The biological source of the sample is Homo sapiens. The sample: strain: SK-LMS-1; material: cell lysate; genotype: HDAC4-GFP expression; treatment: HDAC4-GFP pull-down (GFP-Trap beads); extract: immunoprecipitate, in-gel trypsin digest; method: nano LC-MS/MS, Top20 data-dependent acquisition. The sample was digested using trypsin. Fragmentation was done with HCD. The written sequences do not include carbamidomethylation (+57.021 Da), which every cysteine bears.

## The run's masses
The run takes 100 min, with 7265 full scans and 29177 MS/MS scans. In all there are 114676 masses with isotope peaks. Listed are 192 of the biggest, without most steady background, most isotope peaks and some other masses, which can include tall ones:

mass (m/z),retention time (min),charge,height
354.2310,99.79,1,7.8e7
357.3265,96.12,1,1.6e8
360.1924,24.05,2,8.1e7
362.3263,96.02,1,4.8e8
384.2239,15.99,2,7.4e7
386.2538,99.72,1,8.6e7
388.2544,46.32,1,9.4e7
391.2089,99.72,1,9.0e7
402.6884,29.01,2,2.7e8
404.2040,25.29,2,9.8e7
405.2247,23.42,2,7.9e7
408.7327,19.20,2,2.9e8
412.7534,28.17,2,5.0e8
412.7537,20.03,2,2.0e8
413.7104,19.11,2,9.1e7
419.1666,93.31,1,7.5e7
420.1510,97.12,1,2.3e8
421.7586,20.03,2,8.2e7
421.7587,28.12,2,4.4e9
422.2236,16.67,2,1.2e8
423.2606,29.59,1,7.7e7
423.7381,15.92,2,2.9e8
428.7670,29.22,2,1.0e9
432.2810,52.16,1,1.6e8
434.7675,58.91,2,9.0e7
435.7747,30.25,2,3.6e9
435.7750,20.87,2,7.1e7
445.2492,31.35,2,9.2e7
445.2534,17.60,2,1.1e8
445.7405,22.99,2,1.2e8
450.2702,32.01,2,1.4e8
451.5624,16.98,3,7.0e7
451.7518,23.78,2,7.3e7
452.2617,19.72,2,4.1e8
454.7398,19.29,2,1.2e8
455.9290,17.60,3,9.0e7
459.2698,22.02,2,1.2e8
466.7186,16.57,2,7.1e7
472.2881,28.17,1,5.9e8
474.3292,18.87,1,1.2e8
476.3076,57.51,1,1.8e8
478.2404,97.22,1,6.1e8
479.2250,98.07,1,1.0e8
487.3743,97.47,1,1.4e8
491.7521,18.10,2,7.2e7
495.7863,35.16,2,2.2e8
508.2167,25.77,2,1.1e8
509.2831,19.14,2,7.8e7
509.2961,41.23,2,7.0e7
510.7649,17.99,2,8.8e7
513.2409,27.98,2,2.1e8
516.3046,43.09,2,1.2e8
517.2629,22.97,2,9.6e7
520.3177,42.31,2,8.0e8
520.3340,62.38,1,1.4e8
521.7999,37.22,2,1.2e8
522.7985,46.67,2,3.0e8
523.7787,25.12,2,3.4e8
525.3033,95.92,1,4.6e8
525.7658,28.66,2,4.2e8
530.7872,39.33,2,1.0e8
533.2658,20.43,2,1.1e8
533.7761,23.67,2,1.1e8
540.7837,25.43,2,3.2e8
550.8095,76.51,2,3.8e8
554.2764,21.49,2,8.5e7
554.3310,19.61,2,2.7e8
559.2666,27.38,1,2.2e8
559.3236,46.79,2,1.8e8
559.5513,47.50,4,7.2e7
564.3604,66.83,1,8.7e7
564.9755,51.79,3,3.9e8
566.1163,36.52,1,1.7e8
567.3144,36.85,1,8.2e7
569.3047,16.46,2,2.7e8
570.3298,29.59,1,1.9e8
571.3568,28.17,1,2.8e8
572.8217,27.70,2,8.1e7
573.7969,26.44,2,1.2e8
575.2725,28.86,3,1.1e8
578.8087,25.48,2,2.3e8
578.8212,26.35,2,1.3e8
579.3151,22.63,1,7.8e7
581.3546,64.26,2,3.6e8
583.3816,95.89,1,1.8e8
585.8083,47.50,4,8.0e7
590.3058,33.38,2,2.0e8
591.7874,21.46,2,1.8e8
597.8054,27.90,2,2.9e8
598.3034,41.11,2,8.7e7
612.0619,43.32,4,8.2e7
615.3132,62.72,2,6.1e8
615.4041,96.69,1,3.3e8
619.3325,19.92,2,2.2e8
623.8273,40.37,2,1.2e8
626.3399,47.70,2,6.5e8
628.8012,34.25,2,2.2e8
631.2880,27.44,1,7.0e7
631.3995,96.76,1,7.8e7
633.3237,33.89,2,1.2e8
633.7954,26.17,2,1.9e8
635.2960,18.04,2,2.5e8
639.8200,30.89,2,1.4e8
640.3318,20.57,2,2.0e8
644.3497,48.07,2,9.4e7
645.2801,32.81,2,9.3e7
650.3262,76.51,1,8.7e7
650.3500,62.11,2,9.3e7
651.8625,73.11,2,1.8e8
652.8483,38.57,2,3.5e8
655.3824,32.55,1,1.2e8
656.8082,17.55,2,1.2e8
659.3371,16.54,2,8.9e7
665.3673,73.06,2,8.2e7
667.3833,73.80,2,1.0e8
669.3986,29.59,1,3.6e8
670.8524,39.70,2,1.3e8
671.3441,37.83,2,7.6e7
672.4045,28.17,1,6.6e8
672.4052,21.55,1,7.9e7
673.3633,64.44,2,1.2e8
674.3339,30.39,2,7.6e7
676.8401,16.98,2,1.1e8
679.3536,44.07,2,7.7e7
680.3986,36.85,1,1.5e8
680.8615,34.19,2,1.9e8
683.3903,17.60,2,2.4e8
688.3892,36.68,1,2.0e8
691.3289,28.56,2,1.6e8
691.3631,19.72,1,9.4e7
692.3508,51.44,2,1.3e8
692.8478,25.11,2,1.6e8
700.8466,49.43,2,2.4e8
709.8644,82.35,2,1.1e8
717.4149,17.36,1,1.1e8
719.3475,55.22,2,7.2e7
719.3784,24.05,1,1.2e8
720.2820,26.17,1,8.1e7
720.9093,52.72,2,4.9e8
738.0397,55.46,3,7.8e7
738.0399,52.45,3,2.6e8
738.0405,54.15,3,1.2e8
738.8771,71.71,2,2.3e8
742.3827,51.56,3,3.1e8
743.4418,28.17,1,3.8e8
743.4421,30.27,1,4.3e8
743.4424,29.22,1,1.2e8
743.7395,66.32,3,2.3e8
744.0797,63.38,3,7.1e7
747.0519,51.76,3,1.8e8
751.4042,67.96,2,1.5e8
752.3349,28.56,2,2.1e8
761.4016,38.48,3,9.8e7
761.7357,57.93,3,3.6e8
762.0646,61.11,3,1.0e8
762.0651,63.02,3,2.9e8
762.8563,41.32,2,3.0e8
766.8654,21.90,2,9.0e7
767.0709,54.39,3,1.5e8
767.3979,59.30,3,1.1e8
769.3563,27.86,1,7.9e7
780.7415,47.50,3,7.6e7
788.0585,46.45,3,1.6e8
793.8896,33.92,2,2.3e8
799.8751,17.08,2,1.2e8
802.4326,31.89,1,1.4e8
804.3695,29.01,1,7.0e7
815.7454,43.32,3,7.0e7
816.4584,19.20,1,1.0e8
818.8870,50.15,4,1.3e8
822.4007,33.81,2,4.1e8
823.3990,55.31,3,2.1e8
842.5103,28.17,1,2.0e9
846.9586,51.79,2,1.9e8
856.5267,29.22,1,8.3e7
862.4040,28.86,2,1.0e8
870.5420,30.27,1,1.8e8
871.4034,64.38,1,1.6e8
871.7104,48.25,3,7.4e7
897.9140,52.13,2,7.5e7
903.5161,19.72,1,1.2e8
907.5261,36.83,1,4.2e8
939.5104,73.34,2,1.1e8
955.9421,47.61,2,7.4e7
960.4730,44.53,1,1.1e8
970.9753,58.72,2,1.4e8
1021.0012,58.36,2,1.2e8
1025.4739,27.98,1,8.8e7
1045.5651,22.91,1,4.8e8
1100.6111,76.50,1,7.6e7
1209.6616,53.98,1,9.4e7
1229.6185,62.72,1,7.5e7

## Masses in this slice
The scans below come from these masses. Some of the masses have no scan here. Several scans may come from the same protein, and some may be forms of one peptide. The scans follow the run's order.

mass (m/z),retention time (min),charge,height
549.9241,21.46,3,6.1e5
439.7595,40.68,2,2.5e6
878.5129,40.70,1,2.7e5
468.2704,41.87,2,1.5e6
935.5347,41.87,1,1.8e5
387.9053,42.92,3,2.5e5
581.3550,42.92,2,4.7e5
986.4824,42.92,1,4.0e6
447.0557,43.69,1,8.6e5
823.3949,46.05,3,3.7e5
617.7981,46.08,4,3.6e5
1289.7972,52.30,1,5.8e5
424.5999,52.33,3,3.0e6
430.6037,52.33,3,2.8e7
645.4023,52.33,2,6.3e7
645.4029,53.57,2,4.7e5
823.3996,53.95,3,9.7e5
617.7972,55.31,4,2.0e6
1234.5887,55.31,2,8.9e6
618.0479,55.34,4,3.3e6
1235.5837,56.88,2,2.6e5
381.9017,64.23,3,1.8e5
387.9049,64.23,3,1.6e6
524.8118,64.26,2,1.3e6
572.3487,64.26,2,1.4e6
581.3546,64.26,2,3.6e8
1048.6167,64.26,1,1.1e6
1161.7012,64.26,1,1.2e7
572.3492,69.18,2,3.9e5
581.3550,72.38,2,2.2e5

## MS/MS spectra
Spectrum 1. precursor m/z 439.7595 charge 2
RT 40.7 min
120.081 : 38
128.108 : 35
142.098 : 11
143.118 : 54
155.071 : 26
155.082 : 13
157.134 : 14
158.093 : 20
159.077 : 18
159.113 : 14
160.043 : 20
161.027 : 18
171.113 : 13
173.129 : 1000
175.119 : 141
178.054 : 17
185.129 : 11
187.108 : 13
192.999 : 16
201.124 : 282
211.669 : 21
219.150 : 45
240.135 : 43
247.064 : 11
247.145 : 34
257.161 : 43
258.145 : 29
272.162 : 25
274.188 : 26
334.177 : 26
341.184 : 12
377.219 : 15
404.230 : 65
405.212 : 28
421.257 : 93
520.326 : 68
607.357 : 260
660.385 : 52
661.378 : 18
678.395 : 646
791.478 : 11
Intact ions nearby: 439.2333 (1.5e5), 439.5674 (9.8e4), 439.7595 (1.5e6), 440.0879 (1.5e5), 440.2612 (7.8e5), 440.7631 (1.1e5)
Best candidate: SLASVFVR, high
Source protein: Histone deacetylase 4 (HDAC4, P56524)
Ion assignments:
| m/z | ion |
|---|---|
| 120.081 | immonium F |
| 157.134 | int LA-CO |
| 158.093 | y1-NH3 |
| 159.077 | int AS |
| 159.113 | int SV-CO |
| 173.129 | a2 |
| 175.119 | y1 |
| 185.129 | int LA |
| 187.108 | int SV |
| 201.124 | b2 |
| 219.150 | int VF-CO |
| 240.135 | int ASV-H2O |
| 247.145 | int VF |
| 257.161 | y2-NH3 |
| 258.145 | int ASV |
| 272.162 | b3 |
| 274.188 | y2 |
| 334.177 | int SVF |
| 341.184 | b4-H2O |
| 404.230 | y3-NH3 |
| 405.212 | int ASVF |
| 421.257 | y3 |
| 520.326 | y4 |
| 607.357 | y5 |
| 660.385 | y6-H2O |
| 678.395 | y6 |
| 791.478 | y7 |

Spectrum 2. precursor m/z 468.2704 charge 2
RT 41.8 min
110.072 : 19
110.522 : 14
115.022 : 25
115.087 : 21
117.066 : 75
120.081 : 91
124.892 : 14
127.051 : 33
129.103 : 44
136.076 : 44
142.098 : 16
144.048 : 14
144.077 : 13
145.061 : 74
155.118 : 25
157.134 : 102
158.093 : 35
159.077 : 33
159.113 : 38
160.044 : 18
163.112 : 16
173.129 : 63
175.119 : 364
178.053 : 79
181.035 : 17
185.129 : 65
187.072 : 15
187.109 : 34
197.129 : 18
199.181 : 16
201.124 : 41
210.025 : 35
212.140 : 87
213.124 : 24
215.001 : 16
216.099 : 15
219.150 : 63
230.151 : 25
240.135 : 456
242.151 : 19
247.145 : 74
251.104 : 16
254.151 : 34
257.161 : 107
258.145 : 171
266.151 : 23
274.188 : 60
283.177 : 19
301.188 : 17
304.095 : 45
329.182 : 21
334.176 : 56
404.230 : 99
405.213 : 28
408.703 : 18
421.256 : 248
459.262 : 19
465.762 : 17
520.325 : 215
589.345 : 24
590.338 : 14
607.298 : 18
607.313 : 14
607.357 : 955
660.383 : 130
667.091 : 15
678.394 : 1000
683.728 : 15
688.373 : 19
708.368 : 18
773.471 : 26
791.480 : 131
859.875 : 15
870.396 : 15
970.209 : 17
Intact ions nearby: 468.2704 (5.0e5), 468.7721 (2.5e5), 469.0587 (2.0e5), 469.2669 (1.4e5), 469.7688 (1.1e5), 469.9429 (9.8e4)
Against scan 1, this peptide measures about 57.02 Da heavier. Recurring here: scan 1's y1, y2, y3, y4, y5, y6 and y7. Shifted by that mass: scan 1's b2 to 258.145 (b3 here), b3 to 329.182 (b4 here).
Best candidate: GSLASVFVR, high
Source protein: Histone deacetylase 4 (HDAC4, P56524)
Ion assignments:
| m/z | ion |
|---|---|
| 117.066 | a2 |
| 120.081 | immonium F |
| 127.051 | b2-H2O |
| 145.061 | b2 |
| 157.134 | int LA-CO |
| 158.093 | y1-NH3 |
| 159.077 | int AS |
| 159.113 | int SV-CO |
| 173.129 | int SL-CO |
| 175.119 | y1 |
| 185.129 | int LA |
| 187.109 | int SV |
| 201.124 | int SL |
| 219.150 | int VF-CO |
| 230.151 | a3 |
| 240.135 | b3-H2O |
| 247.145 | int VF |
| 257.161 | y2-NH3 |
| 258.145 | b3 |
| 274.188 | y2 |
| 301.188 | a4 |
| 329.182 | b4 |
| 334.176 | int SVF |
| 404.230 | y3-NH3 |
| 405.213 | int ASVF |
| 421.256 | y3 |
| 459.262 | precursor-H2O++ |
| 520.325 | y4 |
| 589.345 | y5-H2O |
| 607.357 | y5 |
| 660.383 | y6-H2O |
| 678.394 | y6 |
| 773.471 | y7-H2O |
| 791.480 | y7 |

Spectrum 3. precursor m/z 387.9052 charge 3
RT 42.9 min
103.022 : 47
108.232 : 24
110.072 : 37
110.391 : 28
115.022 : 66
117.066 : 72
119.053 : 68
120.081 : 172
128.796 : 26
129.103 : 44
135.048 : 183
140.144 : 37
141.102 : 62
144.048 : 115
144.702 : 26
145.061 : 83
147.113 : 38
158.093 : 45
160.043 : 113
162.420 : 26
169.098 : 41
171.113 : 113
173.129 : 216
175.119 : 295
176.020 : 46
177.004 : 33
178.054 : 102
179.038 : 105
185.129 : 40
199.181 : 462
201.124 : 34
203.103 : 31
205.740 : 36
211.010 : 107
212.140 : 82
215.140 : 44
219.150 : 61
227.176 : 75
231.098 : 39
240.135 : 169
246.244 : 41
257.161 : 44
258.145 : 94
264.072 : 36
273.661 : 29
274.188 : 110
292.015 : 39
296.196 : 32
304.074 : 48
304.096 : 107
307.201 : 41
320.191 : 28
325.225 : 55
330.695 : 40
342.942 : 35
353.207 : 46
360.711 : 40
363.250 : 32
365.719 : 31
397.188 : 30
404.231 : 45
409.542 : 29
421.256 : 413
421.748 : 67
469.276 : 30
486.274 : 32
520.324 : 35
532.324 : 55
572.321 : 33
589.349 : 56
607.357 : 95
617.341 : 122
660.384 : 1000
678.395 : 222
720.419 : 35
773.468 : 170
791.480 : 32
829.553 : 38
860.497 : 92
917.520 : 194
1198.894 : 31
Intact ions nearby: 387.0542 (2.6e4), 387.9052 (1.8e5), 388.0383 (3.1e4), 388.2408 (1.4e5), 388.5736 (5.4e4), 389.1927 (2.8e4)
Compared with scan 2, this peptide measures about 226.17 Da heavier. Shared peaks include scan 2's y1, y2, y3, y4, y5, y6 and y7.
Best candidate: LLGSLASVFVR, high
Source protein: Histone deacetylase 4 (HDAC4, P56524)
Ion assignments:
| m/z | ion |
|---|---|
| 117.066 | int GS-CO |
| 120.081 | immonium F |
| 145.061 | int GS |
| 158.093 | y1-NH3 |
| 171.113 | int LG |
| 173.129 | int SL-CO |
| 175.119 | y1 |
| 185.129 | int LA |
| 199.181 | a2 |
| 201.124 | int SL |
| 227.176 | b2 |
| 240.135 | int LGS-H2O |
| 257.161 | y2-NH3 |
| 258.145 | int LGS |
| 274.188 | y2 |
| 330.695 | y6-H2O++ |
| 404.231 | y3-NH3 |
| 421.256 | y3 |
| 520.324 | y4 |
| 589.349 | y5-H2O |
| 607.357 | y5 |
| 660.384 | y6-H2O |
| 678.395 | y6 |
| 773.468 | y7-H2O |
| 791.480 | y7 |
| 860.497 | y8-H2O |
| 917.520 | y9-H2O |

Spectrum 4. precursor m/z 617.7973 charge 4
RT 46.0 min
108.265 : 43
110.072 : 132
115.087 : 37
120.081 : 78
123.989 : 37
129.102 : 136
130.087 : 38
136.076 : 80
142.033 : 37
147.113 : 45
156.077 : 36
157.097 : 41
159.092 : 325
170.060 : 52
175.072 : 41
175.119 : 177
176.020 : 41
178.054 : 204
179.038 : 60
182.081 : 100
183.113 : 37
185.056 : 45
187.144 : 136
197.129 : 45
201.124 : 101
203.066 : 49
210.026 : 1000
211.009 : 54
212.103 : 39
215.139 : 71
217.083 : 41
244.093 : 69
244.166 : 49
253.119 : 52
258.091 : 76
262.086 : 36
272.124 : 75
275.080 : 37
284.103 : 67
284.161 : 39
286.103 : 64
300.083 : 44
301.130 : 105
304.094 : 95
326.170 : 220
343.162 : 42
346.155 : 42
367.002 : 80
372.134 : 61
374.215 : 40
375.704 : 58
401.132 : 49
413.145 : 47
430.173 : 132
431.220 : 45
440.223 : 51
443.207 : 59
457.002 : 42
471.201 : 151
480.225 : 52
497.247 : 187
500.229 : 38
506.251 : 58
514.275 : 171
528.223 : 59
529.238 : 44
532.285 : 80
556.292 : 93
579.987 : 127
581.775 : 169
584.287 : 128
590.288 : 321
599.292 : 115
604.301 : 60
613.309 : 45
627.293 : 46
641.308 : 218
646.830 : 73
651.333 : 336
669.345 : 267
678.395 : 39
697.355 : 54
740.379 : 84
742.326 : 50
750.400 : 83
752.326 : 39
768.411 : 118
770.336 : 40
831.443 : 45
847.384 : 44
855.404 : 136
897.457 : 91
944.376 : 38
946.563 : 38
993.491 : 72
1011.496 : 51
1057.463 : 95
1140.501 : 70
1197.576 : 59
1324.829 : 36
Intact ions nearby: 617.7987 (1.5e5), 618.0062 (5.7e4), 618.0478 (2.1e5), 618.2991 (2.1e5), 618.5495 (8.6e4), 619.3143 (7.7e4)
Best candidate: LPCGGVGVDSDTIWNEVHSAGAAR, high
Source protein: Histone deacetylase 4 (HDAC4, P56524)
Ion assignments:
| m/z | ion |
|---|---|
| 110.072 | immonium H |
| 129.102 | int GV-CO |
| 157.097 | int GV |
| 159.092 | immonium W |
| 175.072 | int DS-CO |
| 175.119 | y1 |
| 185.056 | int DS-H2O |
| 187.144 | int TI-CO |
| 197.129 | int TI-H2O |
| 203.066 | int DS |
| 215.139 | int TI |
| 217.083 | int DT |
| 244.093 | int NE |
| 258.091 | int PC |
| 272.124 | int GVD |
| 275.080 | int CGG |
| 301.130 | int WN |
| 326.170 | y7-H2O++ |
| 343.162 | int NEV |
| 372.134 | int PCGG |
| 374.215 | y4 |
| 375.704 | y8-H2O++ |
| 430.173 | int WNE |
| 440.223 | y9-H2O++ |
| 471.201 | int PCGGV |
| 497.247 | y10-H2O++ |
| 506.251 | y10++ |
| 514.275 | y6-H2O |
| 528.223 | int PCGGVG |
| 529.238 | int WNEV |
| 532.285 | y6 |
| 556.292 | a6 |
| 584.287 | b6 |
| 590.288 | y11-H2O++ |
| 599.292 | y11++ |
| 613.309 | a7 |
| 641.308 | b7 |
| 646.830 | y12-H2O++ |
| 651.333 | y7-H2O |
| 669.345 | y7 |
| 697.355 | y13-H2O++ |
| 740.379 | b8 |
| 750.400 | y8-H2O |
| 768.411 | y8 |
| 855.404 | b9 |
| 897.457 | y9 |
| 993.491 | y10-H2O |
| 1011.496 | y10 |
| 1057.463 | b11 |
| 1140.501 | b12-H2O |
| 1197.576 | y11 |

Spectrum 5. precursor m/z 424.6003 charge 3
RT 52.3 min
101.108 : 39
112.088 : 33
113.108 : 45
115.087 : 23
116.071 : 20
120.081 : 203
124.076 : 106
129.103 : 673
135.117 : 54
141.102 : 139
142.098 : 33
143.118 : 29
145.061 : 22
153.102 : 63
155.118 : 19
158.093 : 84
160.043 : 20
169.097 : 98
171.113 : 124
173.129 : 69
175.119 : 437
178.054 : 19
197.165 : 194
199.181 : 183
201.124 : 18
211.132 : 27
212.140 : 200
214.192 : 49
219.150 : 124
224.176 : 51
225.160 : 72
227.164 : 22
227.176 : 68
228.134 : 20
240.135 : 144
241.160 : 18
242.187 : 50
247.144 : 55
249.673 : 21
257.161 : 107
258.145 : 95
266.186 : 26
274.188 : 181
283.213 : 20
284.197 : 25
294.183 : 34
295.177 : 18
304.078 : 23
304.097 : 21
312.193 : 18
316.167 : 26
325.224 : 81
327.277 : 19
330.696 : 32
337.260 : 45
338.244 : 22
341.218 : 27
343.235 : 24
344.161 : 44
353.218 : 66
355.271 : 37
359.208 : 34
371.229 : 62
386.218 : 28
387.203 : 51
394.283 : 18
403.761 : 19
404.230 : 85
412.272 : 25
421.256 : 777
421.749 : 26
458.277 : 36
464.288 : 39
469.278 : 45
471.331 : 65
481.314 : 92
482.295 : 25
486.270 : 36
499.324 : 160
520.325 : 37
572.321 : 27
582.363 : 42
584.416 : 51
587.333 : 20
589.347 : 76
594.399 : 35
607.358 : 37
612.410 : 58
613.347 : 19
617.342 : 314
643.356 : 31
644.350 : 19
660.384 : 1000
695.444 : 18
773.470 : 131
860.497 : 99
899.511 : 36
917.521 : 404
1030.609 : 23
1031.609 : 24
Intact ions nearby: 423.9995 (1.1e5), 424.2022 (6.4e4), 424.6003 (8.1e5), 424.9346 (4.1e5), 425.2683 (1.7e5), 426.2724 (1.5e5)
Compared with scan 3, the neutral mass is about 110.09 Da heavier. Shared peaks include that scan's y1, y2, y3 and y4.
Best candidate: KLLGSLAS(-h2o)VFVR, fairly high
Source protein: Histone deacetylase 4 (HDAC4, P56524)
Ion assignments:
| m/z | ion |
|---|---|
| 101.108 | a1 |
| 112.088 | immonium R-NH3 |
| 120.081 | immonium F |
| 141.102 | int S(-h2o)V-CO |
| 143.118 | int LG-CO |
| 145.061 | int GS |
| 158.093 | y1-NH3 |
| 169.097 | int S(-h2o)V |
| 171.113 | int LG |
| 173.129 | int SL-CO |
| 175.119 | y1 |
| 199.181 | int LL-CO |
| 201.124 | int SL |
| 211.132 | y3++ |
| 214.192 | a2 |
| 219.150 | int VF-CO |
| 224.176 | b2-H2O |
| 225.160 | b2-NH3 |
| 227.176 | int LL |
| 240.135 | int AS(-h2o)V |
| 241.160 | b5-H2O++ |
| 242.187 | b2 |
| 247.144 | int VF |
| 257.161 | y2-NH3 |
| 258.145 | int LGS |
| 274.188 | y2 |
| 284.197 | int LLG |
| 295.177 | y5++ |
| 316.167 | int S(-h2o)VF |
| 327.277 | a3 |
| 330.696 | y6++ |
| 337.260 | b3-H2O |
| 338.244 | b3-NH3 |
| 353.218 | int LAS(-h2o)V |
| 355.271 | b3 |
| 371.229 | int LLGS |
| 387.203 | int AS(-h2o)VF |
| 394.283 | b4-H2O |
| 404.230 | y3-NH3 |
| 421.256 | y3 |
| 421.749 | y8-H2O++ |
| 471.331 | a5 |
| 481.314 | b5-H2O |
| 482.295 | b5-NH3 |
| 499.324 | b5 |
| 520.325 | y4 |
| 572.321 | y5-NH3 |
| 584.416 | a6 |
| 589.347 | y5 |
| 594.399 | b6-H2O |
| 612.410 | b6 |
| 643.356 | y6-NH3 |
| 660.384 | y6 |
| 773.470 | y7 |
| 860.497 | y8 |
| 899.511 | y9-H2O |
| 917.521 | y9 |
| 1030.609 | y10 |
| 1031.609 | y10 13C |

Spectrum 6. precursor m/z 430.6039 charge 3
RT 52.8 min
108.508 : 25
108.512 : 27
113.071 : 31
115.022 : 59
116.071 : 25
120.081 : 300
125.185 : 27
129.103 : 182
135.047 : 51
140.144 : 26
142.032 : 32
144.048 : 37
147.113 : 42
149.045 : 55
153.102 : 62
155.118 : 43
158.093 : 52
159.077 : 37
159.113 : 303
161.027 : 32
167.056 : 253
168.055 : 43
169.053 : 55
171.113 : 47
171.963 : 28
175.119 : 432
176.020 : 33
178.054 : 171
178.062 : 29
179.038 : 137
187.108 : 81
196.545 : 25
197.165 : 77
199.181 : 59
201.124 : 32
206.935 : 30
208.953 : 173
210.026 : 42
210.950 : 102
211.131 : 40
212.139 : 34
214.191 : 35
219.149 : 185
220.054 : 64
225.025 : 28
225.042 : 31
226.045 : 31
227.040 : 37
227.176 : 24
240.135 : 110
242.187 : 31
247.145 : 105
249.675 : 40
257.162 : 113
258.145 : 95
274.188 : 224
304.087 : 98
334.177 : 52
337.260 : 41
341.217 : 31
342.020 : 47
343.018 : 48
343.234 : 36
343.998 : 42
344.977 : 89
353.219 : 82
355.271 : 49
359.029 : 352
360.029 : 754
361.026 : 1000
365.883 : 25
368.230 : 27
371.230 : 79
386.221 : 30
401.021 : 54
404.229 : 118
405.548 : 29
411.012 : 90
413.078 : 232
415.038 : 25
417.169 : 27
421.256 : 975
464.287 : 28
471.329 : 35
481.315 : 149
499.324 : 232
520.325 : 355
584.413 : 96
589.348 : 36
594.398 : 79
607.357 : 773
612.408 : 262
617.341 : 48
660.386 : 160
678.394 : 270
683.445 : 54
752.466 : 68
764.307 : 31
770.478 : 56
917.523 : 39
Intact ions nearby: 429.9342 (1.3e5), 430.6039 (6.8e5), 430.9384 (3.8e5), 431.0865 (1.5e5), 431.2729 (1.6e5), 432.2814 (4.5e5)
Compared with scan 5, the neutral mass is about 18.01 Da heavier. The peaks in common include scan 5's b3, b5, b6, y1, y2, y3, y3++ and y4. Moved by the same mass: scan 5's y5 to 607.357, y6 to 678.394.
Best candidate: KLLGSLASVFVR, high
Source protein: Histone deacetylase 4 (HDAC4, P56524)
Ion assignments:
| m/z | ion |
|---|---|
| 120.081 | immonium F |
| 158.093 | y1-NH3 |
| 159.077 | int AS |
| 159.113 | int SV-CO |
| 171.113 | int LG |
| 175.119 | y1 |
| 187.108 | int SV |
| 199.181 | int LL-CO |
| 201.124 | int SL |
| 211.131 | y3++ |
| 214.191 | a2 |
| 219.149 | int VF-CO |
| 227.176 | int LL |
| 240.135 | int LGS-H2O |
| 242.187 | b2 |
| 247.145 | int VF |
| 257.162 | y2-NH3 |
| 258.145 | int LGS |
| 274.188 | y2 |
| 334.177 | int SVF |
| 337.260 | b3-H2O |
| 355.271 | b3 |
| 371.230 | int LLGS |
| 404.229 | y3-NH3 |
| 421.256 | y3 |
| 471.329 | a5 |
| 481.315 | b5-H2O |
| 499.324 | b5 |
| 520.325 | y4 |
| 584.413 | a6 |
| 589.348 | y5-H2O |
| 594.398 | b6-H2O |
| 607.357 | y5 |
| 612.408 | b6 |
| 660.386 | y6-H2O |
| 678.394 | y6 |
| 683.445 | b7 |
| 752.466 | b8-H2O |
| 770.478 | b8 |
| 917.523 | y9-H2O |

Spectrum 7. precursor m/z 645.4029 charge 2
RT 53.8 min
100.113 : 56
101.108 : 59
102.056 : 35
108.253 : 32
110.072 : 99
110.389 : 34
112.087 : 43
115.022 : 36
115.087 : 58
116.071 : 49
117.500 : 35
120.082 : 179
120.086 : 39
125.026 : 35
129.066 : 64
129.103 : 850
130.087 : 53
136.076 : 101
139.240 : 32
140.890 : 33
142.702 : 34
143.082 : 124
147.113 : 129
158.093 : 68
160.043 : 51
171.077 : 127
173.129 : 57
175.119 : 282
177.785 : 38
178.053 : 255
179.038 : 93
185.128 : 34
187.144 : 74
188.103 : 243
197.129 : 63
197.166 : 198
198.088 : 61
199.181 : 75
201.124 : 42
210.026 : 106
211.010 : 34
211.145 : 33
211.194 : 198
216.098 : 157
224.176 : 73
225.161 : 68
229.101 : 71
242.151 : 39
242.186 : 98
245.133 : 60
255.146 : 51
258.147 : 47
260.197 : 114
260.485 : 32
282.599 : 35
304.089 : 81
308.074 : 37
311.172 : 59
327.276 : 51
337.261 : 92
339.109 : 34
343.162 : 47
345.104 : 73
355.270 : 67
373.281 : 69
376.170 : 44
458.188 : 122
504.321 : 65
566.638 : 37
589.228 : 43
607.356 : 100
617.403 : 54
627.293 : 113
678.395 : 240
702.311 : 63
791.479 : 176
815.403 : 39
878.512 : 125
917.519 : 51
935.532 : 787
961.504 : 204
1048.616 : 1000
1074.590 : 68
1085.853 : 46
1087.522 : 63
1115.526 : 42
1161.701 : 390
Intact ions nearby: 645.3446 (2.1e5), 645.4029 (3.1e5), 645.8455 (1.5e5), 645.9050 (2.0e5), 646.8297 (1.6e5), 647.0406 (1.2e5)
Same neutral mass as scan 6, in a different charge state. Recurring here: that scan's b2, b3, y1, y5 and y6.
Best candidate: KLLGSLASVFVR, high
Source protein: Histone deacetylase 4 (HDAC4, P56524)
Ion assignments:
| m/z | ion |
|---|---|
| 101.108 | a1 |
| 112.087 | immonium R-NH3 |
| 120.082 | immonium F |
| 158.093 | y1-NH3 |
| 173.129 | int SL-CO |
| 175.119 | y1 |
| 185.128 | int LA |
| 201.124 | int SL |
| 224.176 | b2-H2O |
| 225.161 | b2-NH3 |
| 242.186 | b2 |
| 258.147 | int LGS |
| 327.276 | a3 |
| 337.261 | b3-H2O |
| 355.270 | b3 |
| 607.356 | y5 |
| 678.395 | y6 |
| 791.479 | y7 |
| 878.512 | y8 |
| 917.519 | y9-H2O |
| 935.532 | y9 |
| 1048.616 | y10 |
| 1161.701 | y11 |

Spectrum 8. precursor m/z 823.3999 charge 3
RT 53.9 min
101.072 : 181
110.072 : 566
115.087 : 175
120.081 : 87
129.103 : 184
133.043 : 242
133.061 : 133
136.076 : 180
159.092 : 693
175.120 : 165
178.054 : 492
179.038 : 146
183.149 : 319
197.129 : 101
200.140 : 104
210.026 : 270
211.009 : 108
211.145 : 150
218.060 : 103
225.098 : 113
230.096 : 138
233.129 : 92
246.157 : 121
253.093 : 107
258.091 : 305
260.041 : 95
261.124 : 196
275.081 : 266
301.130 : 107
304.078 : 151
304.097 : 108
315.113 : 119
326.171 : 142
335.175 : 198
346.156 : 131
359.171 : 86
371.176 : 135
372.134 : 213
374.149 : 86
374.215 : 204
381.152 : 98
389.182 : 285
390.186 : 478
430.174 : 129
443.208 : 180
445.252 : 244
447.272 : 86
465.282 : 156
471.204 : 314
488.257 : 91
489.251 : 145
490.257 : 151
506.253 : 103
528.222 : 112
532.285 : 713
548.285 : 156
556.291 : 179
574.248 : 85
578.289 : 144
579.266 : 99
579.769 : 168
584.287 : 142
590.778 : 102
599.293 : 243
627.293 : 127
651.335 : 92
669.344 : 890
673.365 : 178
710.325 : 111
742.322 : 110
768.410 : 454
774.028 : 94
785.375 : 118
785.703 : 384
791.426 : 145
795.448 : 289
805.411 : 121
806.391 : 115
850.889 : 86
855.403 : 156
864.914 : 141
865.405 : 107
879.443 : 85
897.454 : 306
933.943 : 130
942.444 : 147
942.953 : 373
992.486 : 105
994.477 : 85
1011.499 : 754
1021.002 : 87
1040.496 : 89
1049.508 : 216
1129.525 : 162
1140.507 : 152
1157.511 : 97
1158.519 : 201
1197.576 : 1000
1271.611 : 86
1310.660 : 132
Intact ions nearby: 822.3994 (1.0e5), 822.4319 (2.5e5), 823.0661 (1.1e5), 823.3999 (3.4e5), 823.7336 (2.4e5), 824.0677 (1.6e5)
Same neutral mass as scan 4, at another charge, but 8 min later. Recurring here: that scan's y6, y7, y8, y9, y10, y10++, y11 and y11++.
Best candidate: LPCGGVGVDSDTIWNEVHSAGAAR, fairly high
Source protein: Histone deacetylase 4 (HDAC4, P56524)
Ion assignments:
| m/z | ion |
|---|---|
| 110.072 | immonium H |
| 133.043 | immonium C(cam) |
| 159.092 | immonium W |
| 175.120 | y1 |
| 183.149 | a2 |
| 211.145 | b2 |
| 218.060 | int CG |
| 225.098 | int HS |
| 230.096 | int PC-CO |
| 246.157 | y2 |
| 258.091 | int PC |
| 275.081 | int CGG |
| 301.130 | int WN |
| 315.113 | int PCG |
| 326.171 | y7-H2O++ |
| 335.175 | y7++ |
| 371.176 | b3 |
| 372.134 | int PCGG |
| 374.149 | int CGGV |
| 374.215 | y4 |
| 430.174 | int WNE |
| 445.252 | y5 |
| 471.204 | int PCGGV |
| 506.253 | y10++ |
| 528.222 | int PCGGVG |
| 532.285 | y6 |
| 556.291 | a6 |
| 584.287 | b6 |
| 590.778 | y11-NH3++ |
| 599.293 | y11++ |
| 651.335 | y7-H2O |
| 669.344 | y7 |
| 768.410 | y8 |
| 785.703 | y23+++ |
| 855.403 | b9 |
| 864.914 | y16++ |
| 879.443 | y9-H2O |
| 897.454 | y9 |
| 933.943 | y18-H2O++ |
| 942.444 | b10 |
| 942.953 | y18++ |
| 992.486 | y19++ |
| 994.477 | y10-NH3 |
| 1011.499 | y10 |
| 1021.002 | y20++ |
| 1040.496 | y21-H2O++ |
| 1049.508 | y21++ |
| 1129.525 | y22++ |
| 1140.507 | b12-H2O |
| 1158.519 | b12 |
| 1197.576 | y11 |
| 1271.611 | b13 |
| 1310.660 | y12 |

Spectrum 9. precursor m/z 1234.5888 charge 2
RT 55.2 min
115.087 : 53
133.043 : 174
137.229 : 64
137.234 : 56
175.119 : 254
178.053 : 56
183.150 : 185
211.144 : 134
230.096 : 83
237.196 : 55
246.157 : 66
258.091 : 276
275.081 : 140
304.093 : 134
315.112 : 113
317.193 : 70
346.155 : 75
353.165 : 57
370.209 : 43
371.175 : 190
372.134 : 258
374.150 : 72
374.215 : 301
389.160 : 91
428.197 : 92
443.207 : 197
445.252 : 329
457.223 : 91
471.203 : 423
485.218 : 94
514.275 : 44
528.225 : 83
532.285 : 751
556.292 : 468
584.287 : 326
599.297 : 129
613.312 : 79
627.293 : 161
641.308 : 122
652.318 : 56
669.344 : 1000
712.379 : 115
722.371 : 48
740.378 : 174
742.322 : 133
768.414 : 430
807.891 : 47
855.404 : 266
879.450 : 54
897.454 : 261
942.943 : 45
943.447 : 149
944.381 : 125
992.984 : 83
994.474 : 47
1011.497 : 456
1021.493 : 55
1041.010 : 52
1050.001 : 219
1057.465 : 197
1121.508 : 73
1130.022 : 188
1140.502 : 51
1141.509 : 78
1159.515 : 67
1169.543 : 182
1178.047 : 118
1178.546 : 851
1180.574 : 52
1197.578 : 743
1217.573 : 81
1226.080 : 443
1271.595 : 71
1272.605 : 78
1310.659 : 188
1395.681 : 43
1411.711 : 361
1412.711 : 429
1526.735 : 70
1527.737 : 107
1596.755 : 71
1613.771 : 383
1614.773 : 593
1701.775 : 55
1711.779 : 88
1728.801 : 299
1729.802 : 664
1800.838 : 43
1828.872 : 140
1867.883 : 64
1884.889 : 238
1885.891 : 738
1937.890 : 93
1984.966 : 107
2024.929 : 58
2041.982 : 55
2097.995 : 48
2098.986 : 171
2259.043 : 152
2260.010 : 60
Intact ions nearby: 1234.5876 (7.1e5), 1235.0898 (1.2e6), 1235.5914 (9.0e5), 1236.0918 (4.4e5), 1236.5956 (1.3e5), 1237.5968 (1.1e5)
The same neutral mass as scan 4, in a different charge state, but 9 min later. Recurring here: that scan's y1, y4, y6, y7, y8, y9, y10 and y11.
Best candidate: LPCGGVGVDSDTIWNEVHSAGAAR, high
Source protein: Histone deacetylase 4 (HDAC4, P56524)
Ion assignments:
| m/z | ion |
|---|---|
| 133.043 | immonium C(cam) |
| 175.119 | y1 |
| 183.150 | a2 |
| 211.144 | b2 |
| 230.096 | int PC-CO |
| 246.157 | y2 |
| 258.091 | int PC |
| 275.081 | int CGG |
| 315.112 | int PCG |
| 317.193 | y3 |
| 353.165 | b3-H2O |
| 371.175 | b3 |
| 372.134 | int PCGG |
| 374.150 | int CGGV |
| 374.215 | y4 |
| 428.197 | b4 |
| 445.252 | y5 |
| 457.223 | a5 |
| 471.203 | int PCGGV |
| 485.218 | b5 |
| 514.275 | y6-H2O |
| 528.225 | int PCGGVG |
| 532.285 | y6 |
| 556.292 | a6 |
| 584.287 | b6 |
| 613.312 | a7 |
| 641.308 | b7 |
| 652.318 | y7-NH3 |
| 669.344 | y7 |
| 712.379 | a8 |
| 722.371 | b8-H2O |
| 740.378 | b8 |
| 768.414 | y8 |
| 855.404 | b9 |
| 879.450 | y9-H2O |
| 897.454 | y9 |
| 942.943 | y18++ |
| 994.474 | y10-NH3 |
| 1011.497 | y10 |
| 1057.465 | b11 |
| 1140.502 | b12-H2O |
| 1178.047 | y23++ |
| 1197.578 | y11 |
| 1226.080 | precursor-NH3++ |
| 1271.595 | b13 |
| 1272.605 | b13 13C |
| 1310.659 | y12 |
| 1411.711 | y13 |
| 1412.711 | y13 13C |
| 1526.735 | y14 |
| 1527.737 | y14 13C |
| 1596.755 | y15-NH3 |
| 1613.771 | y15 |
| 1614.773 | y15 13C |
| 1711.779 | y16-NH3 |
| 1728.801 | y16 |
| 1884.889 | y18 |
| 2097.995 | y21 |

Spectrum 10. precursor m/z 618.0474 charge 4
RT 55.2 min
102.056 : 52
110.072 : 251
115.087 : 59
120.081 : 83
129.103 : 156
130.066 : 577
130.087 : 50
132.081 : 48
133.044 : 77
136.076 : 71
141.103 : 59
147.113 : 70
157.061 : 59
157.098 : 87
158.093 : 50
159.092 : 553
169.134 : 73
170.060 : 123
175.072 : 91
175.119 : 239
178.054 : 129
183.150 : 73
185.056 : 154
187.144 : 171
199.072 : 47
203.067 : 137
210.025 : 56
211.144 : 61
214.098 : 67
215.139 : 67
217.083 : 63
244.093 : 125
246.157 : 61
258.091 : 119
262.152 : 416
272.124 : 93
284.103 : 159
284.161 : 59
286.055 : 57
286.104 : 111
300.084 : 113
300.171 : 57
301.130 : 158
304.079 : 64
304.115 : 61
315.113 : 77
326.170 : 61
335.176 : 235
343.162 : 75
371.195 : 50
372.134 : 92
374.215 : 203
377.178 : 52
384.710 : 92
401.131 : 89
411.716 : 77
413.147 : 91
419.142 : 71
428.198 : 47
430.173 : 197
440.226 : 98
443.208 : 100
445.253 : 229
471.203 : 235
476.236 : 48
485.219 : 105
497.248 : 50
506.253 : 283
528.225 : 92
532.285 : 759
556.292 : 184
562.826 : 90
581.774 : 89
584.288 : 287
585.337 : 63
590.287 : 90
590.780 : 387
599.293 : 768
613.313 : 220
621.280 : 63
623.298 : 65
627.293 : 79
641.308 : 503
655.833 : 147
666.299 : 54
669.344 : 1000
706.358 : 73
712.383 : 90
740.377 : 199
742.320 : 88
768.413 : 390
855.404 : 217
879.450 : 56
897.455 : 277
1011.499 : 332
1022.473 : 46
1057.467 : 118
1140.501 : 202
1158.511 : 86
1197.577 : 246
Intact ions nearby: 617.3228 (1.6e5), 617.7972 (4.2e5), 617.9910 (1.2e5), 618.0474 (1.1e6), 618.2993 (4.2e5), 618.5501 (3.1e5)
Best candidate: LPCGGVGVDSDTIWNEVHSAGAAR at M+1, fairly high
Source protein: Histone deacetylase 4 (HDAC4, P56524)
Ion assignments:
| m/z | ion |
|---|---|
| 102.056 | immonium E |
| 110.072 | immonium H |
| 129.103 | int GV-CO |
| 133.044 | immonium C(cam) |
| 157.098 | int GV |
| 158.093 | y1-NH3 |
| 159.092 | immonium W |
| 175.072 | int DS-CO |
| 175.119 | y1 |
| 183.150 | a2 |
| 185.056 | int DS-H2O |
| 187.144 | int TI-CO |
| 199.072 | int DT-H2O |
| 203.067 | int DS |
| 211.144 | b2 |
| 215.139 | int TI |
| 217.083 | int DT |
| 244.093 | int NE |
| 246.157 | y2 |
| 258.091 | int PC |
| 272.124 | int GVD |
| 286.104 | int SDT-H2O |
| 300.171 | y3-NH3 |
| 301.130 | int WN |
| 304.115 | int SDT |
| 315.113 | int PCG |
| 326.170 | y7-H2O++ |
| 335.176 | y7++ |
| 343.162 | int NEV |
| 371.195 | int VGVD |
| 372.134 | int PCGG |
| 374.215 | y4 |
| 384.710 | y8++ |
| 419.142 | int DSDT |
| 428.198 | b4 |
| 430.173 | int WNE |
| 440.226 | y9-H2O++ |
| 445.253 | y5 |
| 471.203 | int PCGGV |
| 485.219 | b5 |
| 497.248 | y10-H2O++ |
| 506.253 | y10++ |
| 528.225 | int PCGGVG |
| 532.285 | y6 |
| 556.292 | a6 |
| 584.288 | b6 |
| 590.287 | y11-H2O++ |
| 590.780 | y11-NH3++ |
| 599.293 | y11++ |
| 613.313 | a7 |
| 623.298 | b7-H2O |
| 641.308 | b7 |
| 655.833 | y12++ |
| 669.344 | y7 |
| 706.358 | y13++ |
| 712.383 | a8 |
| 740.377 | b8 |
| 768.413 | y8 |
| 855.404 | b9 |
| 879.450 | y9-H2O |
| 897.455 | y9 |
| 1011.499 | y10 |
| 1057.467 | b11 |
| 1140.501 | b12-H2O |
| 1158.511 | b12 |
| 1197.577 | y11 |

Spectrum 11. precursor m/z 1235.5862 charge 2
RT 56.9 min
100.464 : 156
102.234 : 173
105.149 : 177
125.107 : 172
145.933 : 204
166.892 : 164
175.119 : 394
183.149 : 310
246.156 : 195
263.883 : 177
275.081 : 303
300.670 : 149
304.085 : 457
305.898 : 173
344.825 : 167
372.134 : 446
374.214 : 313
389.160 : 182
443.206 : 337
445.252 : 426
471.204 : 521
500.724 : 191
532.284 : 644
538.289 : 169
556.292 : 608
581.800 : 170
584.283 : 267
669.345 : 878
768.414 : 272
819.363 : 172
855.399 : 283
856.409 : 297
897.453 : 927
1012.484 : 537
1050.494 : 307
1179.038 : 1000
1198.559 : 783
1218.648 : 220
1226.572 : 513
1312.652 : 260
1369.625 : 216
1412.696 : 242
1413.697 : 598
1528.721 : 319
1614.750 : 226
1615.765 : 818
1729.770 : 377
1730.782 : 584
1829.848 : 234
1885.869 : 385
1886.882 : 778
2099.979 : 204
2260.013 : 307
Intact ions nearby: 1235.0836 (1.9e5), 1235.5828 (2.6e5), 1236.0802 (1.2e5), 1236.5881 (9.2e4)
Best candidate: LPCGGVGVDSDTIWN(deam)EVHSAGAAR at M+1, fairly high
Source protein: Histone deacetylase 4 (HDAC4, P56524)
Ion assignments:
| m/z | ion |
|---|---|
| 175.119 | y1 |
| 183.149 | a2 |
| 246.156 | y2 |
| 275.081 | int CGG |
| 372.134 | int PCGG |
| 374.214 | y4 |
| 445.252 | y5 |
| 471.204 | int PCGGV |
| 532.284 | y6 |
| 556.292 | a6 |
| 584.283 | b6 |
| 669.345 | y7 |
| 768.414 | y8 |
| 855.399 | b9 |
| 856.409 | b9 13C |
| 897.453 | y9 |
| 1012.484 | y10 |
| 1198.559 | y11 |
| 1226.572 | precursor-NH3++ |
| 1412.696 | y13 |
| 1413.697 | y13 13C |
| 1614.750 | y15 |
| 1615.765 | y15 13C |
| 1729.770 | y16 |
| 1730.782 | y16 13C |
| 1885.869 | y18 |
| 1886.882 | y18 13C |

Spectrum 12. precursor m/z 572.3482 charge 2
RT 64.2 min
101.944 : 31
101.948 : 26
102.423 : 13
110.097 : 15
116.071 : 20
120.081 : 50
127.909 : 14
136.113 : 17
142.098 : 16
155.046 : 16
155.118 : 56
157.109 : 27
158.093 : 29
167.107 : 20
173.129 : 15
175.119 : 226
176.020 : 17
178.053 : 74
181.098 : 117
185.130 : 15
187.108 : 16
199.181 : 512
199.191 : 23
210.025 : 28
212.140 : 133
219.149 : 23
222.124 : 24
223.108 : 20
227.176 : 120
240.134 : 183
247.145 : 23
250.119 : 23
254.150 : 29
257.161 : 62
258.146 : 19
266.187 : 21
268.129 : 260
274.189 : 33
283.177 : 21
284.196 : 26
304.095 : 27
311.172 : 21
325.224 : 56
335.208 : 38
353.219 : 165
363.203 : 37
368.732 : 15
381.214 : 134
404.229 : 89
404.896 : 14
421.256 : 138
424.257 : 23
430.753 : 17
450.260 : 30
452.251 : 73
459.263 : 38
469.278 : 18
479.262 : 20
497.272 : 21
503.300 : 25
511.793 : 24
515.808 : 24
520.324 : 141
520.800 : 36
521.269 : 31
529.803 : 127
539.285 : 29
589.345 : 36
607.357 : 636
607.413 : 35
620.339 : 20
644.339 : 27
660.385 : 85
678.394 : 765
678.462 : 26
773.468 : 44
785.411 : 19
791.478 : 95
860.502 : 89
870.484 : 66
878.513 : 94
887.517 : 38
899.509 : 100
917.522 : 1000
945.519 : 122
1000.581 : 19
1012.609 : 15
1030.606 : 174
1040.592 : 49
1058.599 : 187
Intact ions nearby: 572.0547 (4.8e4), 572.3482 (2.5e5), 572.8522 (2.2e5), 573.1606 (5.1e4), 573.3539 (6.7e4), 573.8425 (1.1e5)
Compared with scan 3, the neutral mass is about 18.01 Da lighter. The peaks in common include scan 3's b2, y1, y2, y3, y4, y5, y6 and y7.
Best candidate: LLGS(-h2o)LASVFVR, fairly high
Source protein: Histone deacetylase 4 (HDAC4, P56524)
Ion assignments:
| m/z | ion |
|---|---|
| 120.081 | immonium F |
| 157.109 | y1-H2O |
| 158.093 | y1-NH3 |
| 175.119 | y1 |
| 185.130 | int LA |
| 187.108 | int SV |
| 199.181 | a2 |
| 219.149 | int VF-CO |
| 222.124 | int LGS(-h2o)-H2O |
| 227.176 | b2 |
| 240.134 | int LGS(-h2o) |
| 247.145 | int VF |
| 254.150 | int S(-h2o)LA |
| 257.161 | y2-NH3 |
| 258.146 | int ASV |
| 266.187 | b3-H2O |
| 274.189 | y2 |
| 284.196 | b3 |
| 311.172 | int GS(-h2o)LA |
| 325.224 | a4 |
| 335.208 | b4-H2O |
| 353.219 | b4 |
| 404.229 | y3-NH3 |
| 421.256 | y3 |
| 430.753 | y8++ |
| 450.260 | y9-H2O++ |
| 459.263 | y9++ |
| 503.300 | y4-NH3 |
| 515.808 | y10++ |
| 520.324 | y4 |
| 589.345 | y5-H2O |
| 607.357 | y5 |
| 660.385 | y6-H2O |
| 678.394 | y6 |
| 773.468 | y7-H2O |
| 791.478 | y7 |
| 860.502 | y8 |
| 899.509 | y9-H2O |
| 917.522 | y9 |
| 1030.606 | y10 |

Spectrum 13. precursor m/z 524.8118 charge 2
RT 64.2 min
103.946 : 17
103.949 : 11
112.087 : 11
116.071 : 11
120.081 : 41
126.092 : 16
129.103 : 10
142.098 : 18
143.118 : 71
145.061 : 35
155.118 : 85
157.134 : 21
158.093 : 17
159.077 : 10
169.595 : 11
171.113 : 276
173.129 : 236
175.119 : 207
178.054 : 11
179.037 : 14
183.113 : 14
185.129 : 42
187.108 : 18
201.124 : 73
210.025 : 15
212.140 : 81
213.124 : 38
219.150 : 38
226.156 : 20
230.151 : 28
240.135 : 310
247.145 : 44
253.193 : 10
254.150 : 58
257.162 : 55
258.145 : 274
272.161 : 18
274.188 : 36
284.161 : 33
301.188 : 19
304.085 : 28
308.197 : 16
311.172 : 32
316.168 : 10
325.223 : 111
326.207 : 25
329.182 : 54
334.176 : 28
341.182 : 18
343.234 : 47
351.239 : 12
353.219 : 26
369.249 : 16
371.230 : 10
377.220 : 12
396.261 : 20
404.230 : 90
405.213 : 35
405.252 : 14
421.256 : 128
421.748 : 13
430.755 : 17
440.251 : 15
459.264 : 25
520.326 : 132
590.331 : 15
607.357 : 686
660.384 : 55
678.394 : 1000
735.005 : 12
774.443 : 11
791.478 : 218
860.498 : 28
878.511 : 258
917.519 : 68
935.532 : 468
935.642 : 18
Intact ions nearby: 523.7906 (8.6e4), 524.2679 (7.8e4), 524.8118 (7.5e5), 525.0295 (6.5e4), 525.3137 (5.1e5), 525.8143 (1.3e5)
Compared with scan 2, the neutral mass is about 113.08 Da heavier. Recurring here: scan 2's y1, y2, y3, y4, y5, y6 and y7. Moved by the same mass: that scan's b2 to 258.145 (b3 here), b3 to 371.230 (b4 here).
Best candidate: LGSLASVFVR, high
Source protein: Histone deacetylase 4 (HDAC4, P56524)
Ion assignments:
| m/z | ion |
|---|---|
| 112.087 | immonium R-NH3 |
| 120.081 | immonium F |
| 143.118 | a2 |
| 145.061 | int GS |
| 157.134 | int LA-CO |
| 158.093 | y1-NH3 |
| 159.077 | int AS |
| 171.113 | b2 |
| 173.129 | int SL-CO |
| 175.119 | y1 |
| 183.113 | int SL-H2O |
| 185.129 | int LA |
| 187.108 | int SV |
| 201.124 | int SL |
| 219.150 | int VF-CO |
| 230.151 | a3 |
| 240.135 | b3-H2O |
| 247.145 | int VF |
| 254.150 | int SLA-H2O |
| 257.162 | y2-NH3 |
| 258.145 | b3 |
| 272.161 | int SLA |
| 274.188 | y2 |
| 316.168 | int SVF-H2O |
| 329.182 | int GSLA |
| 334.176 | int SVF |
| 343.234 | a4 |
| 353.219 | b4-H2O |
| 371.230 | b4 |
| 404.230 | y3-NH3 |
| 405.213 | int ASVF |
| 421.256 | y3 |
| 430.755 | y8-H2O++ |
| 459.264 | y9-H2O++ |
| 520.326 | y4 |
| 590.331 | y5-NH3 |
| 607.357 | y5 |
| 660.384 | y6-H2O |
| 678.394 | y6 |
| 791.478 | y7 |
| 860.498 | y8-H2O |
| 878.511 | y8 |
| 917.519 | y9-H2O |
| 935.532 | y9 |

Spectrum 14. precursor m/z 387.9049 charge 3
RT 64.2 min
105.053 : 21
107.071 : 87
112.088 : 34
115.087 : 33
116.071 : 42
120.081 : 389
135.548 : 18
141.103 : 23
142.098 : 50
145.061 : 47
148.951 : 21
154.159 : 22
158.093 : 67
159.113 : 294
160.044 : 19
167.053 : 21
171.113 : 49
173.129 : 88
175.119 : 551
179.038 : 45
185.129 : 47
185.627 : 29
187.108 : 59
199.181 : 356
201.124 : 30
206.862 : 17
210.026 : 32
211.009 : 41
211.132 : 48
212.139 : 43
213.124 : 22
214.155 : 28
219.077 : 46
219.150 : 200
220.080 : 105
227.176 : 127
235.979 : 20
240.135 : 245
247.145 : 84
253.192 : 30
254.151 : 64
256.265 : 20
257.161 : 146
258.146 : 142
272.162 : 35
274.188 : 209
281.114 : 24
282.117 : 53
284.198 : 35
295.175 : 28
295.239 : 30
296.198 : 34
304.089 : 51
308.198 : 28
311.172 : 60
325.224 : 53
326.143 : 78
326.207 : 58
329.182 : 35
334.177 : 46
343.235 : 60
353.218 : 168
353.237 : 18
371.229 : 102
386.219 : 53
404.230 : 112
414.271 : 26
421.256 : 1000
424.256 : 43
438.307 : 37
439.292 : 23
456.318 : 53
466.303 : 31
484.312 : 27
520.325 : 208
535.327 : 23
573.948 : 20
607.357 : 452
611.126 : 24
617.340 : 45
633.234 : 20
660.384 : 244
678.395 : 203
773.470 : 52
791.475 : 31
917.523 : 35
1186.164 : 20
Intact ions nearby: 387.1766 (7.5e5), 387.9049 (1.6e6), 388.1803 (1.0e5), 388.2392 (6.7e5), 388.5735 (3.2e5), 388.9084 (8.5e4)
Same precursor as scan 3, but 21 min later. Recurring here: that scan's b2, y1, y2, y3, y4, y5, y6 and y7.
Best candidate: LLGSLASVFVR, high
Source protein: Histone deacetylase 4 (HDAC4, P56524)
Ion assignments:
| m/z | ion |
|---|---|
| 112.088 | immonium R-NH3 |
| 120.081 | immonium F |
| 145.061 | int GS |
| 158.093 | y1-NH3 |
| 159.113 | int SV-CO |
| 171.113 | int LG |
| 173.129 | int SL-CO |
| 175.119 | y1 |
| 185.129 | int LA |
| 187.108 | int SV |
| 199.181 | a2 |
| 201.124 | int SL |
| 211.132 | y3++ |
| 219.150 | int VF-CO |
| 227.176 | b2 |
| 240.135 | int LGS-H2O |
| 247.145 | int VF |
| 254.151 | int SLA-H2O |
| 257.161 | y2-NH3 |
| 258.146 | int LGS |
| 272.162 | int SLA |
| 274.188 | y2 |
| 284.198 | b3 |
| 295.175 | y5-H2O++ |
| 329.182 | int GSLA |
| 334.177 | int SVF |
| 343.235 | a4 |
| 353.218 | b4-H2O |
| 371.229 | b4 |
| 404.230 | y3-NH3 |
| 421.256 | y3 |
| 456.318 | a5 |
| 466.303 | b5-H2O |
| 484.312 | b5 |
| 520.325 | y4 |
| 607.357 | y5 |
| 660.384 | y6-H2O |
| 678.395 | y6 |
| 773.470 | y7-H2O |
| 791.475 | y7 |
| 917.523 | y9-H2O |

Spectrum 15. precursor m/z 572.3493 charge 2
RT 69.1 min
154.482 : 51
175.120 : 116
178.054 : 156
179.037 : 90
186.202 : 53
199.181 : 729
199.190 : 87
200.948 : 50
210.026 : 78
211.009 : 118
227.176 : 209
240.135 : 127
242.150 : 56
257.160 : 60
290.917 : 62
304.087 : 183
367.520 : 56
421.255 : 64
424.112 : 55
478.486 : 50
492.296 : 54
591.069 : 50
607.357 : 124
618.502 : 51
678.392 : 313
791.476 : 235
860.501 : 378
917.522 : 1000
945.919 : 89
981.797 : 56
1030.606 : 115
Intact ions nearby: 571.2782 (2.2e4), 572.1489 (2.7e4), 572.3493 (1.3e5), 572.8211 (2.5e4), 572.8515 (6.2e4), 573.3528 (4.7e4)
Same precursor as scan 12, but 5 min later. Recurring here: that scan's y1, y3, y5, y6, y7, y8, y9 and y10.
Best candidate: LLGS(-h2o)LASVFVR, fairly high
Source protein: Histone deacetylase 4 (HDAC4, P56524)
Ion assignments:
| m/z | ion |
|---|---|
| 175.120 | y1 |
| 199.181 | a2 |
| 227.176 | b2 |
| 240.135 | int LGS(-h2o) |
| 257.160 | y2-NH3 |
| 421.255 | y3 |
| 607.357 | y5 |
| 678.392 | y6 |
| 791.476 | y7 |
| 860.501 | y8 |
| 917.522 | y9 |
| 1030.606 | y10 |

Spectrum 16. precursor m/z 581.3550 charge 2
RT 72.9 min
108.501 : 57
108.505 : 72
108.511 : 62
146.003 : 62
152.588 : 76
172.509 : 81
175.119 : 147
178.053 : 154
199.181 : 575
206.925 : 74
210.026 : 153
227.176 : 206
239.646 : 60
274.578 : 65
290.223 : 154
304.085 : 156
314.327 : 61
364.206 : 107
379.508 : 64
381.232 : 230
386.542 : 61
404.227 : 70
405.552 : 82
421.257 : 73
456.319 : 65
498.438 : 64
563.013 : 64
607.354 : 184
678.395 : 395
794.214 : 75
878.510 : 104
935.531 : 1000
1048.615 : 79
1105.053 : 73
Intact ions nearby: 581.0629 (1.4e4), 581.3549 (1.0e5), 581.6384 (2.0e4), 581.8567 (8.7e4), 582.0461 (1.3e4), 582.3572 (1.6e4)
Same neutral mass as scan 3, in a different charge state, but 30 min later. The peaks in common include scan 3's b2, y1, y3, y5 and y6.
Best candidate: LLGSLASVFVR, high
Source protein: Histone deacetylase 4 (HDAC4, P56524)
Ion assignments:
| m/z | ion |
|---|---|
| 175.119 | y1 |
| 199.181 | a2 |
| 227.176 | b2 |
| 404.227 | y3-NH3 |
| 421.257 | y3 |
| 607.354 | y5 |
| 678.395 | y6 |
| 878.510 | y8 |
| 935.531 | y9 |
| 1048.615 | y10 |

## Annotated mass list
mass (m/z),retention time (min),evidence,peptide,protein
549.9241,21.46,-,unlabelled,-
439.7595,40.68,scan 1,SLASVFVR,HDAC4
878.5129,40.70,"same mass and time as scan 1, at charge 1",SLASVFVR,HDAC4
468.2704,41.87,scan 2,GSLASVFVR,HDAC4
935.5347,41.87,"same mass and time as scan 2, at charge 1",GSLASVFVR,HDAC4
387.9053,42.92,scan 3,LLGSLASVFVR,HDAC4
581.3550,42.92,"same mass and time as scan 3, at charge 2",LLGSLASVFVR,HDAC4
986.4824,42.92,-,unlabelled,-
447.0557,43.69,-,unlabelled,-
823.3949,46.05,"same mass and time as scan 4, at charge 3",LPCGGVGVDSDTIWNEVHSAGAAR,HDAC4
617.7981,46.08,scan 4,LPCGGVGVDSDTIWNEVHSAGAAR,HDAC4
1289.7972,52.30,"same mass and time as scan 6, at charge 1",KLLGSLASVFVR,HDAC4
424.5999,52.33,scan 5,KLLGSLAS(-h2o)VFVR,HDAC4
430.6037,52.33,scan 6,KLLGSLASVFVR,HDAC4
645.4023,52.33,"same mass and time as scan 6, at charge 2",KLLGSLASVFVR,HDAC4
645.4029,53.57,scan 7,KLLGSLASVFVR,HDAC4
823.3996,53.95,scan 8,LPCGGVGVDSDTIWNEVHSAGAAR,HDAC4
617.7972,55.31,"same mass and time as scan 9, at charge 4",LPCGGVGVDSDTIWNEVHSAGAAR,HDAC4
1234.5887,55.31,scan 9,LPCGGVGVDSDTIWNEVHSAGAAR,HDAC4
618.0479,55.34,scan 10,LPCGGVGVDSDTIWNEVHSAGAAR at M+1,HDAC4
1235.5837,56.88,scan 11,LPCGGVGVDSDTIWN(deam)EVHSAGAAR at M+1,HDAC4
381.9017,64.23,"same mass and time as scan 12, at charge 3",LLGS(-h2o)LASVFVR,HDAC4
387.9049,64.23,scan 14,LLGSLASVFVR,HDAC4
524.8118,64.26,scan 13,LGSLASVFVR,HDAC4
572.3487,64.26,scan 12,LLGS(-h2o)LASVFVR,HDAC4
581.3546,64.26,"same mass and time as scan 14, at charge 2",LLGSLASVFVR,HDAC4
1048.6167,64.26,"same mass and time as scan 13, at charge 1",LGSLASVFVR,HDAC4
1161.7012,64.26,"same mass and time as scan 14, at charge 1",LLGSLASVFVR,HDAC4
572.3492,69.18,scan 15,LLGS(-h2o)LASVFVR,HDAC4
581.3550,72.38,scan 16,LLGSLASVFVR,HDAC4

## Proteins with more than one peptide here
- Scans 1, 2, 3, 4, 5, 6, 7, 8, 9, 10, 11, 12, 13, 14, 15 and 16: 6 peptides of Histone deacetylase 4 (HDAC4, P56524). These scans cover residues 737-772 of its 1084 residues.